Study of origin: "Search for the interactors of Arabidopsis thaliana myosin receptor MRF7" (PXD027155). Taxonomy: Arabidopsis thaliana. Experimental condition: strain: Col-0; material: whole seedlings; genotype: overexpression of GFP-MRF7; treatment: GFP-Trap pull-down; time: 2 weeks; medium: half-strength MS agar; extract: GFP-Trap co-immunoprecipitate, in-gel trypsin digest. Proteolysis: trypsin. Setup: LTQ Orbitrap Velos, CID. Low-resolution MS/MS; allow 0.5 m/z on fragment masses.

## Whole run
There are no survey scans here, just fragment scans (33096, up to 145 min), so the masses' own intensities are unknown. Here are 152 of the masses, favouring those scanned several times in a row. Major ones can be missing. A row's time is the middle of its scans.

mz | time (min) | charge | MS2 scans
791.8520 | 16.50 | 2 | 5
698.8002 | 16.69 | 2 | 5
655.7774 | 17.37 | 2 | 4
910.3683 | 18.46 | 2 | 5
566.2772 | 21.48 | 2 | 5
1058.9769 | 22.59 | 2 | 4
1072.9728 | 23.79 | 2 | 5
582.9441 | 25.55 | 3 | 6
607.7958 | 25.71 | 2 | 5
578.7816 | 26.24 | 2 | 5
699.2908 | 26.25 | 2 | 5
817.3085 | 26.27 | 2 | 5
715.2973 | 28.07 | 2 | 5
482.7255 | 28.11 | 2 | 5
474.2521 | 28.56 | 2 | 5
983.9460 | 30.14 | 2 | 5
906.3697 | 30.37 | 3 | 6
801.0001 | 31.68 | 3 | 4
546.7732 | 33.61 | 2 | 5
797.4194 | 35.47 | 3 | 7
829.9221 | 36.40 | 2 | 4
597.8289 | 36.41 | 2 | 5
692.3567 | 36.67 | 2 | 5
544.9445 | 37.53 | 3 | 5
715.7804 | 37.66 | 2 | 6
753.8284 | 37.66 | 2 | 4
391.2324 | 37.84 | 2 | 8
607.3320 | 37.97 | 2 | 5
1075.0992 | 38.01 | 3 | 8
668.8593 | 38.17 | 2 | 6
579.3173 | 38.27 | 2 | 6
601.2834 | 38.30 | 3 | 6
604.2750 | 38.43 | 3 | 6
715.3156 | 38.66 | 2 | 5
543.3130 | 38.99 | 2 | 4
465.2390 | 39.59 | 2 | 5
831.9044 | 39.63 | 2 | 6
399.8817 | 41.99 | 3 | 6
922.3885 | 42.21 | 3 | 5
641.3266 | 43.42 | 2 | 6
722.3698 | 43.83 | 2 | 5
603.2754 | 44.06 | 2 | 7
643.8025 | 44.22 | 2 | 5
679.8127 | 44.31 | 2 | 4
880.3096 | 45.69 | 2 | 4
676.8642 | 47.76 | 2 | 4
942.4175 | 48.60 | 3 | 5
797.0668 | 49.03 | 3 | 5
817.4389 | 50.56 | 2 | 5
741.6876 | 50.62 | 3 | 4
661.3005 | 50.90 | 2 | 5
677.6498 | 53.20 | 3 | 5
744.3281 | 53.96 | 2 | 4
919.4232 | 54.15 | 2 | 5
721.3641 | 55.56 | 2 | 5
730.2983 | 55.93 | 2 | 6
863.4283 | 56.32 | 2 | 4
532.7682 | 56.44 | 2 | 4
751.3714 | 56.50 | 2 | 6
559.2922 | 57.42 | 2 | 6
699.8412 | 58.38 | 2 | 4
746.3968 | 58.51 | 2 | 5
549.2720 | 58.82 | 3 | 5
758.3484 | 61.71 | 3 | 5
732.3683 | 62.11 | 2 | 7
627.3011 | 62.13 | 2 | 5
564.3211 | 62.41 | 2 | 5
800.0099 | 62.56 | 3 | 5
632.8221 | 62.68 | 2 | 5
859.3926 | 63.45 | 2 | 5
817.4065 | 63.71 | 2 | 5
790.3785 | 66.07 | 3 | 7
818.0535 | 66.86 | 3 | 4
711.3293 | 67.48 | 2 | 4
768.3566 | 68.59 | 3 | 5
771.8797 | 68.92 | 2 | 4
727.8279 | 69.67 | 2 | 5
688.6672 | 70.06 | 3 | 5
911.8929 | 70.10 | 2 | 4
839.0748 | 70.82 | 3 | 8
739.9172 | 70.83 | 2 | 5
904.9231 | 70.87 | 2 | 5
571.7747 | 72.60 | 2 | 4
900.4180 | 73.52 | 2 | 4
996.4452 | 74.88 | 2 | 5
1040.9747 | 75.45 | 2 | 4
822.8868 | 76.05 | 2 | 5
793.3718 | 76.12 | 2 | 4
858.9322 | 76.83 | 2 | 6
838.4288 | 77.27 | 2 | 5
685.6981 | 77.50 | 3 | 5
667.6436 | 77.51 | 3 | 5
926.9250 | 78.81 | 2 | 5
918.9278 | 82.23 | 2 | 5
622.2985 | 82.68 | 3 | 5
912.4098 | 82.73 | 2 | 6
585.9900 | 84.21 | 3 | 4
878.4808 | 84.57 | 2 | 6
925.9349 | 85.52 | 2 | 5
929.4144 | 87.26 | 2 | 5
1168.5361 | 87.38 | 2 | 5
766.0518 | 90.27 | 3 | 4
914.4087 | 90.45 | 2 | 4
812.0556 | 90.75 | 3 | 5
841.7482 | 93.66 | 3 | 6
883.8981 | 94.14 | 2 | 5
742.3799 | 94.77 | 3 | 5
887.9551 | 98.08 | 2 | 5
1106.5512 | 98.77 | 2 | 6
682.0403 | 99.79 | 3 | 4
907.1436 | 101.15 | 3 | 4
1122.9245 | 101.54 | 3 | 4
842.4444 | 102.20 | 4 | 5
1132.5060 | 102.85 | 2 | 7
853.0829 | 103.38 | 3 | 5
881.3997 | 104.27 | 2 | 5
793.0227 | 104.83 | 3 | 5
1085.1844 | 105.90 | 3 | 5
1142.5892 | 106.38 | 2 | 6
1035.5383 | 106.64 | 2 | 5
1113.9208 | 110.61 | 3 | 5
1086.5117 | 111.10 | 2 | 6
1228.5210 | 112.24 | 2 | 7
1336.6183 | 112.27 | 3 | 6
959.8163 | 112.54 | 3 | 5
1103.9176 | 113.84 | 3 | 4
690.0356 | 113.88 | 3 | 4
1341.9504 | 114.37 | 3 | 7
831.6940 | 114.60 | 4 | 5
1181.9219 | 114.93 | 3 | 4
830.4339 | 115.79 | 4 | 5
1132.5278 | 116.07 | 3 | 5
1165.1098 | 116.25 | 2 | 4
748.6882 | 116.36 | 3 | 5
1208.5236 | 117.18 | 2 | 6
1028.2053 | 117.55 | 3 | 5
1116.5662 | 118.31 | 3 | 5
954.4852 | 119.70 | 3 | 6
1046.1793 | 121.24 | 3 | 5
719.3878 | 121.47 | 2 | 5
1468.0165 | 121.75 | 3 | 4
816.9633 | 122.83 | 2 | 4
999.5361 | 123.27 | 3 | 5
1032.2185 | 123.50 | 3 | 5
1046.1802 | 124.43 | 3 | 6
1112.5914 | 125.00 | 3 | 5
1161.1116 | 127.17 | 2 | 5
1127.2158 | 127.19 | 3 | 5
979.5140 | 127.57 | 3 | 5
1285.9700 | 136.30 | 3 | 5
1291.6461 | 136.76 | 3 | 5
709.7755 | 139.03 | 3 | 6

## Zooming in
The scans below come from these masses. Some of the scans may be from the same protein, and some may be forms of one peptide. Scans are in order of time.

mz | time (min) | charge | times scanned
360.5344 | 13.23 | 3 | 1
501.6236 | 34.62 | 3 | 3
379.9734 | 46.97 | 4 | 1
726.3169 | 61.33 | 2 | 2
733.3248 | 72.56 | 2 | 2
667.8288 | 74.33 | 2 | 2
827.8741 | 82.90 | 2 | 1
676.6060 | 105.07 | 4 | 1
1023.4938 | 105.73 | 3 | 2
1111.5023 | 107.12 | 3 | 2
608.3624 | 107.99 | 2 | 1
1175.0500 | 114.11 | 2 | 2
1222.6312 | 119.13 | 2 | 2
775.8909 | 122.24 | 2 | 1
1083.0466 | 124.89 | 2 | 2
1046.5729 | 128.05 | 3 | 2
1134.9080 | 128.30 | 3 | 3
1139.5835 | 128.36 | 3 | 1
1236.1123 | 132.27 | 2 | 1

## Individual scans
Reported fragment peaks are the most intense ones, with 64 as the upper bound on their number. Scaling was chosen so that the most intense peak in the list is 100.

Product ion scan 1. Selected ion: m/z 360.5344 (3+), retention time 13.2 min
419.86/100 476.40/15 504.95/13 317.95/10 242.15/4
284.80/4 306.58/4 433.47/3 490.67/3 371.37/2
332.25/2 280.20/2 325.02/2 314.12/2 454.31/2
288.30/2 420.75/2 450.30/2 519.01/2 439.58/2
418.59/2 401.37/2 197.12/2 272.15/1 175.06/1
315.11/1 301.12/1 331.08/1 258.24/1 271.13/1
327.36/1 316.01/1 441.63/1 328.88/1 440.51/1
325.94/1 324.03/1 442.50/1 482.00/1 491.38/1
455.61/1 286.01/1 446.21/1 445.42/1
Call: AGLPPEDKPR
Reliability: very strong, 99%
Source protein: Peptidyl-prolyl cis-trans isomerase FKBP16-3, chloroplastic (FKBP16-3, O22870)
Assignments: 371.37 is y6++, 419.86 is y7++, 280.20 is y7+++, 476.40 is y8++, 317.95 is y8+++, 504.95 is y9++, 242.15 is b3+

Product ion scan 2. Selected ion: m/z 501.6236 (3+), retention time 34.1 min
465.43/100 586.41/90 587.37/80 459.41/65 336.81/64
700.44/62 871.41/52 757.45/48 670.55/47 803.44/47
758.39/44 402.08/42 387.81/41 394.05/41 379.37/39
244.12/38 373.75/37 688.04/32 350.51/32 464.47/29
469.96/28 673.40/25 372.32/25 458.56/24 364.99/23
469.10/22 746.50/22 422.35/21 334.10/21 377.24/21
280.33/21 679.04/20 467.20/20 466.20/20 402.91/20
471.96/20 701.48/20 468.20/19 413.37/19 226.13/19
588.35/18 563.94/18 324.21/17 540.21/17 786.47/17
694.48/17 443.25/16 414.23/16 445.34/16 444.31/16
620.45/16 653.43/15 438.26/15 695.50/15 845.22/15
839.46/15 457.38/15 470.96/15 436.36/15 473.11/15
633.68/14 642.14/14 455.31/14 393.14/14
Call: YGRPLLGC(+57.02)TIKPK
Reliability: very strong, 99%
Source protein: Ribulose bisphosphate carboxylase large chain (rbcL, O03042)
Assignments: 244.12 is y2+, 372.32 is y3+, 586.41 is y5+, 746.50 is y6+, 373.75 is y6++, 803.44 is y7+, 402.08 is y7++, 563.94 is y10++, 642.14 is y11++, 670.55 is y12++, 377.24 is b3+, 700.44 is b6+, 757.45 is b7+, 379.37 is b7++, 459.41 is b8++, 679.04 is b12++, 226.13 is y2-H2O+, 701.48 is b6+ isotope

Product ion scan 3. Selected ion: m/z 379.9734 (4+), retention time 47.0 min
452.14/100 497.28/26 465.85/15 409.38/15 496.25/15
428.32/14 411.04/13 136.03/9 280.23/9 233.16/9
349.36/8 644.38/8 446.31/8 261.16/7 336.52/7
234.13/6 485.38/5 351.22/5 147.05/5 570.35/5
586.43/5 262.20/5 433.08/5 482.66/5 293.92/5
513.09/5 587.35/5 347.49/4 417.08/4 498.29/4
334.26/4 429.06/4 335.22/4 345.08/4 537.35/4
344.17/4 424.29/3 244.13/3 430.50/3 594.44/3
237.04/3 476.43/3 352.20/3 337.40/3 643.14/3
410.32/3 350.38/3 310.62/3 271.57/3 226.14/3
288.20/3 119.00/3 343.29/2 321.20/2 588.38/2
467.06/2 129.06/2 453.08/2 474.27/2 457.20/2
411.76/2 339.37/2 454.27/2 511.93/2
Against scan 2, this peptide measures about 14.02 Da heavier. Shared peaks include scan 2's y2+ and y5+. Moved by the same mass, divided by the ion's charge: scan 2's y7++ to 409.38.
Call: YGRPLLGC(+71.04)TIKPK
Reliability: moderate, 70%
Source protein: Ribulose bisphosphate carboxylase large chain (rbcL, O03042), if the peptide is right
Assignments: 147.05 is y1+, 244.13 is y2+, 485.38 is y4+, 586.43 is y5+, 409.38 is y7++, 465.85 is y8++, 452.14 is y12+++, 474.27 is b4+, 349.36 is a3+, 136.03 is Imm-Y

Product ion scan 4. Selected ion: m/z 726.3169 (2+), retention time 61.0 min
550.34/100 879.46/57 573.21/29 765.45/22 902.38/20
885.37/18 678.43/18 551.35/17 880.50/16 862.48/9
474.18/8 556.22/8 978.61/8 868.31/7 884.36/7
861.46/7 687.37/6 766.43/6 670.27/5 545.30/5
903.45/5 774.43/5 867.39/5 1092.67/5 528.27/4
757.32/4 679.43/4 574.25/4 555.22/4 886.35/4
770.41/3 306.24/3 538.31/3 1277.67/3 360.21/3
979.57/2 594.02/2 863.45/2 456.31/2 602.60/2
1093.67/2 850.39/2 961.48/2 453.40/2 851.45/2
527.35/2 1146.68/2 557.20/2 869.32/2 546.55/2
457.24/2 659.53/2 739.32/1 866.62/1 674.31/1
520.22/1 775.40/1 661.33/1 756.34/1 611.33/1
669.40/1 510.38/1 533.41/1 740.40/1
Call: DDENVNSQPFMR
Reliability: very strong, 99%
Source protein: Ribulose bisphosphate carboxylase large chain (rbcL, O03042) (or a close relative)
Assignments: 306.24 is y2+, 453.40 is y3+, 550.34 is y4+, 678.43 is y5+, 765.45 is y6+, 879.46 is y7+, 978.61 is y8+, 1092.67 is y9+, 360.21 is b3+, 474.18 is b4+, 573.21 is b5+, 687.37 is b6+, 774.43 is b7+, 902.38 is b8+, 1277.67 is b11+, 861.46 is y7-H2O+, 862.48 is y7-NH3+, 961.48 is y8-NH3+, 456.31 is b4-H2O+, 555.22 is b5-H2O+, 556.22 is b5-NH3+, 670.27 is b6-NH3+, 756.34 is b7-H2O+, 757.32 is b7-NH3+, 884.36 is b8-H2O+, 885.37 is b8-NH3+, 545.30 is a5+, 551.35 is y4+ isotope, 557.20 is b5-NH3+ isotope, 574.25 is b5+ isotope, 679.43 is y5+ isotope, 766.43 is y6+ isotope, 775.40 is b7+ isotope, 863.45 is y7-NH3+ isotope, 880.50 is y7+ isotope, 886.35 is b8-NH3+ isotope, 903.45 is b8+ isotope, 979.57 is y8+ isotope, 1093.67 is y9+ isotope

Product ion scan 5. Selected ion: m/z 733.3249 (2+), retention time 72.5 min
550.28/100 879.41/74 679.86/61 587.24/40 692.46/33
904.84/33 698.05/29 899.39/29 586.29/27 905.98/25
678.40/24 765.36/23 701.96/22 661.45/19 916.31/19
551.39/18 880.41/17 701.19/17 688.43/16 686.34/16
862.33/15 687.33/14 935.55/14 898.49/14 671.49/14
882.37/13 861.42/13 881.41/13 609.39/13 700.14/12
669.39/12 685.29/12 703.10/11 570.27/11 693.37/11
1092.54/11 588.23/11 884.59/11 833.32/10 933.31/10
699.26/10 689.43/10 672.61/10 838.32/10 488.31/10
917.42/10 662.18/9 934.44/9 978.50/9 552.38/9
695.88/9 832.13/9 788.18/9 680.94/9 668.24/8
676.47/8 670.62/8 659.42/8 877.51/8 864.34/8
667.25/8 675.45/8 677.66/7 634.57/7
Call: unidentified

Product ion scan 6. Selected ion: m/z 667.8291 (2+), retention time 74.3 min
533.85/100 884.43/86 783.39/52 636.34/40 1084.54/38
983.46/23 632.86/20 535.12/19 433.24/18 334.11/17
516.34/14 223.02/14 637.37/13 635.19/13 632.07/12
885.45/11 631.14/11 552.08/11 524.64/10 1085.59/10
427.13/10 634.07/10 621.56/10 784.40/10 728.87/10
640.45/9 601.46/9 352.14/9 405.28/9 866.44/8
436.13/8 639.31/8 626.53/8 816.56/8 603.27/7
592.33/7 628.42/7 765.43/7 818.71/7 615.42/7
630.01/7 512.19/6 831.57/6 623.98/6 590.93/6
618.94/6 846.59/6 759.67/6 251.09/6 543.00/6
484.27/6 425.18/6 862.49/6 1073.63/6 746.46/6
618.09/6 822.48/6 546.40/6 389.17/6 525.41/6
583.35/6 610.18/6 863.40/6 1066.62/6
Call: SYTVTFTVDSSK
Reliability: very strong, 99%
Source protein: Subtilisin-like protease SBT1.7 (SBT1.7, O65351)
Assignments: 436.13 is y4+, 535.12 is y5+, 636.34 is y6+, 783.39 is y7+, 884.43 is y8+, 983.46 is y9+, 1084.54 is y10+, 251.09 is b2+, 352.14 is b3+, 765.43 is y7-H2O+, 866.44 is y8-H2O+, 1066.62 is y10-H2O+, 533.85 is y10-H2O++, 334.11 is b3-H2O+, 433.24 is b4-H2O+, 223.02 is a2+, 637.37 is y6+ isotope, 784.40 is y7+ isotope, 885.45 is y8+ isotope, 1085.59 is y10+ isotope

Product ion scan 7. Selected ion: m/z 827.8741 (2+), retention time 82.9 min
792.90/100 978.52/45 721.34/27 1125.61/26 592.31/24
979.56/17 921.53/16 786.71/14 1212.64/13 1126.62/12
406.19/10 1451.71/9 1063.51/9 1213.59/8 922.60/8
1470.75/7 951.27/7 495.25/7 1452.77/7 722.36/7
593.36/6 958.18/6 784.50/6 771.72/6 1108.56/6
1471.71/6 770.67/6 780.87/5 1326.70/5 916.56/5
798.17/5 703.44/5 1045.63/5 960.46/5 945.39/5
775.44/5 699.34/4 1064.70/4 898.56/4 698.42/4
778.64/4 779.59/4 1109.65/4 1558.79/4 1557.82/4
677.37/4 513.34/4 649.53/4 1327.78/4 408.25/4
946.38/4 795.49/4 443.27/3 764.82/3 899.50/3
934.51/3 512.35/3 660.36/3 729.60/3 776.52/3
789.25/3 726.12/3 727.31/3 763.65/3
Call: PSGSNSFGSIEWSDGK
Reliability: very strong, 99%
Source protein: Subtilisin-like protease SBT1.7 (SBT1.7, O65351)
Assignments: 406.19 is y4+, 592.31 is y5+, 721.34 is y6+, 921.53 is y8+, 978.52 is y9+, 1125.61 is y10+, 1212.64 is y11+, 1326.70 is y12+, 1470.75 is y14+, 1557.82 is y15+, 443.27 is b5+, 677.37 is b7+, 934.51 is b10+, 1063.51 is b11+, 1451.71 is b14+, 703.44 is y6-H2O+, 960.46 is y9-H2O+, 1108.56 is y10-NH3+, 512.35 is b6-H2O+, 513.34 is b6-NH3+, 660.36 is b7-NH3+, 916.56 is b10-H2O+, 1045.63 is b11-H2O+, 593.36 is y5+ isotope, 722.36 is y6+ isotope, 922.60 is y8+ isotope, 979.56 is y9+ isotope, 1064.70 is b11+ isotope, 1109.65 is y10-NH3+ isotope, 1126.62 is y10+ isotope, 1213.59 is y11+ isotope, 1327.78 is y12+ isotope, 1471.71 is y14+ isotope, 1558.79 is y15+ isotope

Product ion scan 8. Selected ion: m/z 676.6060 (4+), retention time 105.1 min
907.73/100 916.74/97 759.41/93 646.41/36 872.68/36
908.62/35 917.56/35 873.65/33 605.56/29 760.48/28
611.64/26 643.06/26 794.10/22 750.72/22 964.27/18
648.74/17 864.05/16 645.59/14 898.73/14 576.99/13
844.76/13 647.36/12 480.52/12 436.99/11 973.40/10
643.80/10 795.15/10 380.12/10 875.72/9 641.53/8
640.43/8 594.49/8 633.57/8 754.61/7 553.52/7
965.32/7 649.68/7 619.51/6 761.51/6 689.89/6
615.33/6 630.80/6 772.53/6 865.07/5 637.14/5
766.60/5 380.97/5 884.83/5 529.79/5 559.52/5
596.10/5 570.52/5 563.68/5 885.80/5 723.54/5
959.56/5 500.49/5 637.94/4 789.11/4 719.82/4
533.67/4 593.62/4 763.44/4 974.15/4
Call: RVEFNIISGTSM(+15.99)SC(+57.02)PHVSGLAALLK
Reliability: strong, 90%
Source protein: Subtilisin-like protease SBT1.7 (SBT1.7, O65351)
Assignments: 772.53 is y8+, 633.57 is y12++, 750.72 is y14++, 794.10 is y15++, 844.76 is y16++, 916.74 is y18++, 973.40 is y19++, 646.41 is b5+, 759.41 is b6+, 872.68 is b7+, 436.99 is b7++, 959.56 is b8+, 480.52 is b8++, 864.05 is y17-H2O++, 964.27 is y19-H2O++, 647.36 is b5+ isotope, 760.48 is b6+ isotope

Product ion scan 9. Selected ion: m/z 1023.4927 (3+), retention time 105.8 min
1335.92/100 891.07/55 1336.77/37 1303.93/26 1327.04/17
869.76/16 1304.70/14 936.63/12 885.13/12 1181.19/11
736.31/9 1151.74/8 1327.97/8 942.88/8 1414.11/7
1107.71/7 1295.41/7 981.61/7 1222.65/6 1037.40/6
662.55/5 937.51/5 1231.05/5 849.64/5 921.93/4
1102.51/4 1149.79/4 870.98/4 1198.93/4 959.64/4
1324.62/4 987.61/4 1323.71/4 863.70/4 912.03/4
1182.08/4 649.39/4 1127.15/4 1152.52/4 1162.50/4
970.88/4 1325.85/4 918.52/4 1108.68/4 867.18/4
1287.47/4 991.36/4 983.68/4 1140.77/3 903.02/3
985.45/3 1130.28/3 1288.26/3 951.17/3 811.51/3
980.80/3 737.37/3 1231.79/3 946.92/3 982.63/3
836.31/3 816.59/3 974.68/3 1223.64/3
Call: ELGVPIVM(+15.99)HDYLTGGFTANTSLSHYC(+71.04)R
Reliability: moderate, 70%
Source protein: Ribulose bisphosphate carboxylase large chain (rbcL, O03042), if the peptide is right
Assignments: 649.39 is y4+, 736.31 is y5+, 849.64 is y6+, 936.63 is y7+, 1151.74 is y9+, 1222.65 is y10+, 1323.71 is y11+, 981.61 is y17++, 1181.19 is y20++, 1335.92 is y23++, 891.07 is y23+++, 1327.04 is y23-H2O++, 885.13 is y23-H2O+++, 737.37 is y5+ isotope, 937.51 is y7+ isotope, 1223.64 is y10+ isotope, 1324.62 is y11+ isotope

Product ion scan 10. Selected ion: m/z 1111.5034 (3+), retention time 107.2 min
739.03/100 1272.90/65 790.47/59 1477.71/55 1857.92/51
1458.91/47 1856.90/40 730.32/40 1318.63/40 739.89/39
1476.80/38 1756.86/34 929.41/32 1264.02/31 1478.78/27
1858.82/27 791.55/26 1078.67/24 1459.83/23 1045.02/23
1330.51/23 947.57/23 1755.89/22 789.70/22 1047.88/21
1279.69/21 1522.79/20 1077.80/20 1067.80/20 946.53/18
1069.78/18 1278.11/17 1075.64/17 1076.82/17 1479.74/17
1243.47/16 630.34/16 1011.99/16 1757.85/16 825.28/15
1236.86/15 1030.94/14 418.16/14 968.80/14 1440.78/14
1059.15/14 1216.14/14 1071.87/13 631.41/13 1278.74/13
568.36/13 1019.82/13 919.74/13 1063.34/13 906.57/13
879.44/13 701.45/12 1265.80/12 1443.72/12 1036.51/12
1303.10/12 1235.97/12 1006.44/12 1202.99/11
Call: DATAAGVYVHYYEDEATPTGTC(+71.04)GVC(+57.02)VLGGER
Reliability: very weak, 35%
Source protein: Adenosine kinase 1 (ADK1, Q9SF85), if the peptide is right
Assignments: 418.16 is y4+, 630.34 is y6+, 790.47 is y7+, 946.53 is y9+, 1278.74 is y12+, 1476.80 is y14+, 739.03 is y14++, 789.70 is y15++, 825.28 is y16++, 1243.47 is y22++, 1440.78 is b13+, 1755.89 is b16+, 1856.90 is b17+, 568.36 is b7-H2O+, 1477.71 is b28-H2O++, 968.80 is y26+++ or b18-H2O++, 791.55 is y7+ isotope, 1857.92 is b17+ isotope

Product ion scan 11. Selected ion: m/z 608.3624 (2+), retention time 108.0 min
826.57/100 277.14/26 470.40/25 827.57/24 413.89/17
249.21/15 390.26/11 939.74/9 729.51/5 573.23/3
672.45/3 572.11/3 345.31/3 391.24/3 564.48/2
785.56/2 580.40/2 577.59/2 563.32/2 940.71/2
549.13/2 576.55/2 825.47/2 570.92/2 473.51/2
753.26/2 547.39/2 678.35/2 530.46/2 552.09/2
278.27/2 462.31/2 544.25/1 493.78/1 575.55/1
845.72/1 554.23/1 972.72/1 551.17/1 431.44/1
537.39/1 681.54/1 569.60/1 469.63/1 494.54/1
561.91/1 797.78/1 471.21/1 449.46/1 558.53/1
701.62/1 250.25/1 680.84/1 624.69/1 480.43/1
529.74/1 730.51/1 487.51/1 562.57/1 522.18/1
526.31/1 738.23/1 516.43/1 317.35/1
Call: LYIPGPLAFPK
Reliability: very strong, 99%
Source protein: Peptidyl-prolyl cis-trans isomerase FKBP16-3, chloroplastic (FKBP16-3, O22870)
Assignments: 391.24 is y3+, 672.45 is y6+, 729.51 is y7+, 826.57 is y8+, 413.89 is y8++, 939.74 is y9+, 470.40 is y9++, 277.14 is b2+, 390.26 is b3+, 249.21 is a2+, 730.51 is y7+ isotope, 827.57 is y8+ isotope, 940.71 is y9+ isotope

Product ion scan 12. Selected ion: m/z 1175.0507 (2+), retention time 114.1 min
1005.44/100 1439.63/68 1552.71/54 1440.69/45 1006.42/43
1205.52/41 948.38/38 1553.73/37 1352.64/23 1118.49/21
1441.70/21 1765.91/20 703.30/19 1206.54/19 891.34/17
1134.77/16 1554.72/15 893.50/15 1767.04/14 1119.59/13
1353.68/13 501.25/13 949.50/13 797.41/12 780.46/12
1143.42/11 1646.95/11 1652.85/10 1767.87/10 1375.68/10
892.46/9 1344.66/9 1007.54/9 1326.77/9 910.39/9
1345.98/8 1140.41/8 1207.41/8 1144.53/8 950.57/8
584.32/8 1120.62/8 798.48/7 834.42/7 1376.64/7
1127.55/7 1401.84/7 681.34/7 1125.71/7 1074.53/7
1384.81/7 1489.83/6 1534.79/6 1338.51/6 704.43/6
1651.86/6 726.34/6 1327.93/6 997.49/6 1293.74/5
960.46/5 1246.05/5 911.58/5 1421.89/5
Call: AIADNVNVLSM(+15.99)SLGGGMSDYYR
Reliability: very strong, 99%
Source protein: Subtilisin-like protease SBT1.7 (SBT1.7, O65351)
Assignments: 501.25 is y3+, 703.30 is y5+, 834.42 is y6+, 891.34 is y7+, 948.38 is y8+, 1005.44 is y9+, 1118.49 is y10+, 1205.52 is y11+, 1352.64 is y12+, 1439.63 is y13+, 1552.71 is y14+, 1651.86 is y15+, 1765.91 is y16+, 584.32 is b6+, 797.41 is b8+, 910.39 is b9+, 997.49 is b10+, 1144.53 is b11+, 1344.66 is b13+, 1401.84 is b14+, 1534.79 is y14-H2O+, 681.34 is b7-NH3+, 780.46 is b8-NH3+, 893.50 is b9-NH3+, 1127.55 is b11-NH3+, 1326.77 is b13-H2O+, 1384.81 is b14-NH3+, 704.43 is y5+ isotope, 798.48 is b8+ isotope, 911.58 is b9+ isotope, 949.50 is y8+ isotope, 1006.42 is y9+ isotope, 1119.59 is y10+ isotope, 1206.54 is y11+ isotope, 1327.93 is b13-H2O+ isotope, 1353.68 is y12+ isotope, 1440.69 is y13+ isotope, 1553.73 is y14+ isotope, 1767.04 is y16+ isotope

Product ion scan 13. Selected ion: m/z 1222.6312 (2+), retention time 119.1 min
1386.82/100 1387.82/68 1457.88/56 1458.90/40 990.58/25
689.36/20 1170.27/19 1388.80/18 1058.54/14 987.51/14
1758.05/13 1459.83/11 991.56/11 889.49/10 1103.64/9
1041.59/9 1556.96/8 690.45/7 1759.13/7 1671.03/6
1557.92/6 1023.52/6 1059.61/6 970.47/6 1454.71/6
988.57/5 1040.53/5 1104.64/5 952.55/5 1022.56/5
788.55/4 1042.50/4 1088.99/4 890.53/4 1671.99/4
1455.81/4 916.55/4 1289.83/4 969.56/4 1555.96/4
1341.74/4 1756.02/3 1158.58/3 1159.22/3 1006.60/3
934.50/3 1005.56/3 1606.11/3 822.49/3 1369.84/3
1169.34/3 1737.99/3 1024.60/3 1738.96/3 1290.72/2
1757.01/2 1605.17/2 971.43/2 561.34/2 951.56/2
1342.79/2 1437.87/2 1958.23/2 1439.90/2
Call: AGPSSSSLSNVAPWITTVGAGTLDR
Reliability: very strong, 99%
Source protein: Subtilisin-like protease SBT1.7 (SBT1.7, O65351)
Assignments: 561.34 is y5+, 689.36 is y7+, 788.55 is y8+, 889.49 is y9+, 990.58 is y10+, 1103.64 is y11+, 1289.83 is y12+, 1386.82 is y13+, 1457.88 is y14+, 1556.96 is y15+, 1671.03 is y16+, 1758.05 is y17+, 1158.58 is y23++, 987.51 is b11+, 1058.54 is b12+, 1341.74 is b14+, 1454.71 is b15+, 1555.96 is b16+, 1756.02 is b18+, 1369.84 is y13-NH3+, 1439.90 is y14-H2O+, 969.56 is b11-H2O+, 970.47 is b11-NH3+, 1040.53 is b12-H2O+, 1041.59 is b12-NH3+, 1437.87 is b15-NH3+, 1737.99 is b18-H2O+, 690.45 is y7+ isotope, 890.53 is y9+ isotope, 971.43 is b11-NH3+ isotope, 988.57 is b11+ isotope, 991.56 is y10+ isotope, 1042.50 is b12-NH3+ isotope, 1059.61 is b12+ isotope, 1104.64 is y11+ isotope, 1290.72 is y12+ isotope, 1342.79 is b14+ isotope, 1387.82 is y13+ isotope, 1455.81 is b15+ isotope, 1458.90 is y14+ isotope, 1557.92 is y15+ isotope, 1671.99 is y16+ isotope, 1757.01 is b18+ isotope, 1759.13 is y17+ isotope

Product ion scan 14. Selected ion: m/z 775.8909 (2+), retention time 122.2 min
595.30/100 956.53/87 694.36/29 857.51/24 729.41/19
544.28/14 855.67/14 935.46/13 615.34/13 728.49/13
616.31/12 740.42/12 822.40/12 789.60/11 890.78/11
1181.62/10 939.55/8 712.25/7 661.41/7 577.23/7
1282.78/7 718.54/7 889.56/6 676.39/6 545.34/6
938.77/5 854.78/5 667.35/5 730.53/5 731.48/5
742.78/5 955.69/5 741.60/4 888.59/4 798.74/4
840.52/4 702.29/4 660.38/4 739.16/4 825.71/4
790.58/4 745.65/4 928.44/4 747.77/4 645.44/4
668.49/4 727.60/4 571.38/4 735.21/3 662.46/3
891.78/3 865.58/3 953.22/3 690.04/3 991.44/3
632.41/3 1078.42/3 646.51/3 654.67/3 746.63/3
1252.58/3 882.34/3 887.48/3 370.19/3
Call: VAQWMLQVPGATSY
Reliability: very strong, 99%
Source protein: Adenosine kinase 1 (ADK1, Q9SF85)
Assignments: 370.19 is y3+, 595.30 is y6+, 694.36 is y7+, 822.40 is y8+, 935.46 is y9+, 1252.58 is y11+, 616.31 is b5+, 729.41 is b6+, 857.51 is b7+, 956.53 is b8+, 1181.62 is b11+, 1282.78 is b12+, 577.23 is y6-H2O+, 676.39 is y7-H2O+, 840.52 is b7-NH3+, 939.55 is b8-NH3+, 730.53 is b6+ isotope

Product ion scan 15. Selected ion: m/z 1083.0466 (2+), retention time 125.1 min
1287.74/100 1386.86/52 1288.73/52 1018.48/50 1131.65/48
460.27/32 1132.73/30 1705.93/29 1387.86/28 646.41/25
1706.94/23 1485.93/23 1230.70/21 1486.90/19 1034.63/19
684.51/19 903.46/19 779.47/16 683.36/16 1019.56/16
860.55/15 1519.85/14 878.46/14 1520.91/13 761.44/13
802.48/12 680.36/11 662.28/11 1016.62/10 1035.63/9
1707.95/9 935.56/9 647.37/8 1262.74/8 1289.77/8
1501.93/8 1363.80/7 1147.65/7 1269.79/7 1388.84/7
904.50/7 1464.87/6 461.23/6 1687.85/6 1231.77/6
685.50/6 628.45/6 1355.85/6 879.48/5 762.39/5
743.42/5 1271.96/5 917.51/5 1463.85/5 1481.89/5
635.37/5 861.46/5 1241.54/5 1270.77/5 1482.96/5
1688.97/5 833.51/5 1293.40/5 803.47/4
Call: AGSYSDVVVGVLDTGVWPESK
Reliability: very strong, 99%
Source protein: Subtilisin-like protease SBT1.7 (SBT1.7, O65351)
Assignments: 460.27 is y4+, 646.41 is y5+, 802.48 is y7+, 903.46 is y8+, 1018.48 is y9+, 1131.65 is y10+, 1230.70 is y11+, 1287.74 is y12+, 1386.86 is y13+, 1485.93 is y14+, 743.42 is y14++, 680.36 is b7+, 779.47 is b8+, 878.46 is b9+, 935.56 is b10+, 1034.63 is b11+, 1147.65 is b12+, 1262.74 is b13+, 1363.80 is b14+, 1519.85 is b16+, 1705.93 is b17+, 628.45 is y5-H2O+, 1269.79 is y12-H2O+, 635.37 is y12-H2O++, 662.28 is b7-H2O+, 761.44 is b8-H2O+, 860.55 is b9-H2O+, 917.51 is b10-H2O+, 1016.62 is b11-H2O+, 1501.93 is b16-H2O+, 1687.85 is b17-H2O+, 461.23 is y4+ isotope, 647.37 is y5+ isotope, 803.47 is y7+ isotope, 879.48 is b9+ isotope, 904.50 is y8+ isotope, 1019.56 is y9+ isotope, 1035.63 is b11+ isotope, 1132.73 is y10+ isotope, 1231.77 is y11+ isotope, 1288.73 is y12+ isotope, 1387.86 is y13+ isotope, 1486.90 is y14+ isotope, 1520.91 is b16+ isotope, 1688.97 is b17-H2O+ isotope, 1706.94 is b17+ isotope

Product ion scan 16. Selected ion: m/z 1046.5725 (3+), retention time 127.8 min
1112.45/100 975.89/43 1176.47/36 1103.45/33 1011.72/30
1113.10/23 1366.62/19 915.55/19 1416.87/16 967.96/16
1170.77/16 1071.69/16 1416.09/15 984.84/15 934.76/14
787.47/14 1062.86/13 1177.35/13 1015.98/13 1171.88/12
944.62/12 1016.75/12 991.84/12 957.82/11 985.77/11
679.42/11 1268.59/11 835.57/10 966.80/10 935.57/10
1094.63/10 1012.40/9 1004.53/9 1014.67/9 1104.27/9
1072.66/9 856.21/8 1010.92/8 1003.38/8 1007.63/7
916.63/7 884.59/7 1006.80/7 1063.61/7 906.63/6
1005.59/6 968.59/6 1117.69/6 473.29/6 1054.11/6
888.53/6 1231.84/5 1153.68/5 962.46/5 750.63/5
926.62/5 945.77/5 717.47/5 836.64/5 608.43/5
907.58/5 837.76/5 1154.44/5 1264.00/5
Call: HYVTTDPNPTASISILGTVVGVKPSPVVAAF
Reliability: strong, 90%
Source protein: Subtilisin-like protease SBT1.7 (SBT1.7, O65351)
Assignments: 787.47 is y8+, 915.55 is y9+, 1014.67 is y10+, 1071.69 is y11+, 1170.77 is y12+, 1006.80 is y21++, 717.47 is b6+, 856.21 is b16++, 884.59 is b17++, 984.84 is b19++, 1062.86 is b21++, 1112.45 is b22++, 1176.47 is b23++, 1366.62 is b27++, 1416.09 is b28++, 944.62 is b28+++, 967.96 is b29+++, 991.84 is b30+++, 1007.63 is b9-H2O+, 1103.45 is b22-H2O++, 473.29 is a4+, 1268.59 is b25++ or y26++, 916.63 is y9+ isotope, 1072.66 is y11+ isotope, 1171.88 is y12+ isotope

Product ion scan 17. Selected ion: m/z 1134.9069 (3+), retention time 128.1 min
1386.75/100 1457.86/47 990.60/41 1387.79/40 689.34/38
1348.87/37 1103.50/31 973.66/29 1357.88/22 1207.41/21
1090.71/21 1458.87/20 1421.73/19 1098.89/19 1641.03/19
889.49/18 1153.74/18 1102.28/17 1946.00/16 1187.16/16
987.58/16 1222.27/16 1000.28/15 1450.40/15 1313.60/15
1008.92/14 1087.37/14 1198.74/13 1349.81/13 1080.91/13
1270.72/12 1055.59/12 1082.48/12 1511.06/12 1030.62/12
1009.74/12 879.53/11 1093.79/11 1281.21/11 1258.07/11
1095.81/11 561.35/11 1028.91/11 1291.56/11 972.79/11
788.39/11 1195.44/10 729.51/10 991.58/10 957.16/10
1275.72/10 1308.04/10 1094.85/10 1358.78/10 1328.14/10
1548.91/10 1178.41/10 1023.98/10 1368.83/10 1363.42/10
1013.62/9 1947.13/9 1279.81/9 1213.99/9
Relative to scan 13, this peptide measures about 958.45 Da heavier. Recurring here: that scan's y5+, y7+, y9+, y10+, y11+, y13+ and y14+. Shifted by that mass: that scan's b11+ to 1946.00 (b21+ here).
Call: GILVSC(+57.02)SAGNAGPSSSSLSNVAPWITTVGAGTLDR
Reliability: strong, 90%
Source protein: Subtilisin-like protease SBT1.7 (SBT1.7, O65351)
Assignments: 561.35 is y5+, 689.34 is y7+, 889.49 is y9+, 990.60 is y10+, 1103.50 is y11+, 1386.75 is y13+, 1457.86 is y14+, 729.51 is y14++, 879.53 is y17++, 1187.16 is y24++, 1279.81 is y26++, 1511.06 is y31++, 1030.62 is b11+, 1087.37 is b12+, 1946.00 is b21+, 973.66 is b21++, 1008.92 is b22++, 1207.41 is b25++, 1258.07 is b26++, 1357.88 is b28++, 1421.73 is b30++, 1450.40 is b31++, 1368.83 is y13-H2O+, 1000.28 is b22-H2O++, 1348.87 is b28-H2O++, 788.39 is y8+ or b8+, 1308.04 is y27++ or b27++, 991.58 is y10+ isotope, 1387.79 is y13+ isotope, 1458.87 is y14+ isotope, 1947.13 is b21+ isotope

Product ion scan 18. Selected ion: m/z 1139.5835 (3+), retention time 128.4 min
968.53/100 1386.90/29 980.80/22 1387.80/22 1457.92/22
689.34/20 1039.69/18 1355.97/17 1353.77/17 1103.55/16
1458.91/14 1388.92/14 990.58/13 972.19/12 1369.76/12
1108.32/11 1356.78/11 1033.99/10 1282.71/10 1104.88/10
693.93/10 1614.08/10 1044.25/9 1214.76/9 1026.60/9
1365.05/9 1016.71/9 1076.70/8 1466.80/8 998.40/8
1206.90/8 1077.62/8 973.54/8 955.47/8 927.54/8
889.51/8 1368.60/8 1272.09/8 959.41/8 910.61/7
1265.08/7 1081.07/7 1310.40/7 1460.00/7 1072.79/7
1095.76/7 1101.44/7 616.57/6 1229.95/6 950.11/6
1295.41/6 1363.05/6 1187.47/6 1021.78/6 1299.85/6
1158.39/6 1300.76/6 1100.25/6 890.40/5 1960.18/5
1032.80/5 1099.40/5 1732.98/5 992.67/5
Call: GILVSC(+71.04)SAGNAGPSSSSLSNVAPWITTVGAGTLDR
Reliability: very weak, 35%
Source protein: Subtilisin-like protease SBT1.7 (SBT1.7, O65351), if the peptide is right
Assignments: 689.34 is y7+, 889.51 is y9+, 990.58 is y10+, 1103.55 is y11+, 1386.90 is y13+, 693.93 is y13++, 1457.92 is y14+, 1187.47 is y24++, 1960.18 is b21+, 980.80 is b21++, 1365.05 is b28++, 1368.60 is y13-H2O+, 1369.76 is y13-NH3+, 955.47 is b10-H2O+, 1026.60 is b11-H2O+, 1355.97 is b28-H2O++, 890.40 is y9+ isotope, 1387.80 is y13+ isotope, 1458.91 is y14+ isotope

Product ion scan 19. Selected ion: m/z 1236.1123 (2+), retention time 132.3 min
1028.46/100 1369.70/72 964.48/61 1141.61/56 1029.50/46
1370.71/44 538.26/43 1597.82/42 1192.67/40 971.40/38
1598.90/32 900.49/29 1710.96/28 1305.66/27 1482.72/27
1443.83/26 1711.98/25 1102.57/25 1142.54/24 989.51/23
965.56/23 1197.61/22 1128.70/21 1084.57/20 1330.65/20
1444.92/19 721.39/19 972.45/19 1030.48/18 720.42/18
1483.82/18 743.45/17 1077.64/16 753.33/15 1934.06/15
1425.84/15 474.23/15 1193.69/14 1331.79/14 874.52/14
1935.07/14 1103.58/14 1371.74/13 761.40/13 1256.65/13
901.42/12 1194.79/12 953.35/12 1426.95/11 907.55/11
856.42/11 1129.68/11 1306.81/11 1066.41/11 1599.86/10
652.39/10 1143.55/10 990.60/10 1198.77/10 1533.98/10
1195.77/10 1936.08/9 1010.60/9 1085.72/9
Call: SGLSSDTLLDILDLGAM(+15.99)TNPM(+15.99)FK
Reliability: very strong, 99%
Source protein: Glyoxylate/succinic semialdehyde reductase 1 (GLYR1, Q9LSV0)
Assignments: 538.26 is y4+, 652.39 is y5+, 753.33 is y6+, 900.49 is y7+, 971.40 is y8+, 1028.46 is y9+, 1141.61 is y10+, 1256.65 is y11+, 1369.70 is y12+, 1482.72 is y13+, 1597.82 is y14+, 1710.96 is y15+, 1192.67 is y22++, 761.40 is b8+, 874.52 is b9+, 989.51 is b10+, 1102.57 is b11+, 1330.65 is b13+, 1443.83 is b14+, 1934.06 is b19+, 743.45 is b8-H2O+, 856.42 is b9-H2O+, 1084.57 is b11-H2O+, 1197.61 is b12-H2O+, 1425.84 is b14-H2O+, 901.42 is y7+ isotope, 972.45 is y8+ isotope, 990.60 is b10+ isotope, 1029.50 is y9+ isotope, 1085.72 is b11-H2O+ isotope, 1103.58 is b11+ isotope, 1142.54 is y10+ isotope, 1198.77 is b12-H2O+ isotope, 1331.79 is b13+ isotope, 1370.71 is y12+ isotope, 1426.95 is b14-H2O+ isotope, 1444.92 is b14+ isotope, 1483.82 is y13+ isotope, 1598.90 is y14+ isotope, 1711.98 is y15+ isotope, 1935.07 is b19+ isotope

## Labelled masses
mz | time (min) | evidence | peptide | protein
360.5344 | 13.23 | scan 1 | AGLPPEDKPR | FKBP16-3
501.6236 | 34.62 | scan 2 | YGRPLLGC(+57.02)TIKPK | rbcL
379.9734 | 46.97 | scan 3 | YGRPLLGC(+71.04)TIKPK (uncertain) | rbcL, if the peptide is right
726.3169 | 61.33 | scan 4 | DDENVNSQPFMR | rbcL (or a close relative)
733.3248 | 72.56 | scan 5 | not assigned | -
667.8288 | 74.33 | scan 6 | SYTVTFTVDSSK | SBT1.7
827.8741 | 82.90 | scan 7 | PSGSNSFGSIEWSDGK | SBT1.7
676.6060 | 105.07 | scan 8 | RVEFNIISGTSM(+15.99)SC(+57.02)PHVSGLAALLK | SBT1.7
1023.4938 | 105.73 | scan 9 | ELGVPIVM(+15.99)HDYLTGGFTANTSLSHYC(+71.04)R (uncertain) | rbcL, if the peptide is right
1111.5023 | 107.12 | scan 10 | DATAAGVYVHYYEDEATPTGTC(+71.04)GVC(+57.02)VLGGER (only a guess) | ADK1, if the peptide is right
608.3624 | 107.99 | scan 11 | LYIPGPLAFPK | FKBP16-3
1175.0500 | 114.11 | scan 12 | AIADNVNVLSM(+15.99)SLGGGMSDYYR | SBT1.7
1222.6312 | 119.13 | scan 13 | AGPSSSSLSNVAPWITTVGAGTLDR | SBT1.7
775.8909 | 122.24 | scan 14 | VAQWMLQVPGATSY | ADK1
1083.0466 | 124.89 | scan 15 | AGSYSDVVVGVLDTGVWPESK | SBT1.7
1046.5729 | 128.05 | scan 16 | HYVTTDPNPTASISILGTVVGVKPSPVVAAF | SBT1.7
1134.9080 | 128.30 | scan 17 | GILVSC(+57.02)SAGNAGPSSSSLSNVAPWITTVGAGTLDR | SBT1.7
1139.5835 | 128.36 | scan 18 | GILVSC(+71.04)SAGNAGPSSSSLSNVAPWITTVGAGTLDR (only a guess) | SBT1.7, if the peptide is right
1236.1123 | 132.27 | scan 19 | SGLSSDTLLDILDLGAM(+15.99)TNPM(+15.99)FK | GLYR1

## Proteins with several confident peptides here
- Scans 1 and 11: 2 peptides of Peptidyl-prolyl cis-trans isomerase FKBP16-3, chloroplastic (FKBP16-3, O22870). These scans cover residues 77-86 and 179-189 of its 223 residues.
- Scans 2 and 4: 2 peptides of Ribulose bisphosphate carboxylase large chain (rbcL, O03042). These scans cover residues 165-177 and 202-213 of its 479 residues. 1 of the peptides could also come from a close relative. Scans 3 and 9 may belong here too.
- Scans 6, 7, 8, 12, 13, 15, 16 and 17: 8 peptides of Subtilisin-like protease SBT1.7 (SBT1.7, O65351). These scans cover residues 127-147, 270-291, 305-339, 459-489, 532-556 and 718-745 of its 757 residues. Scan 18 may belong here too.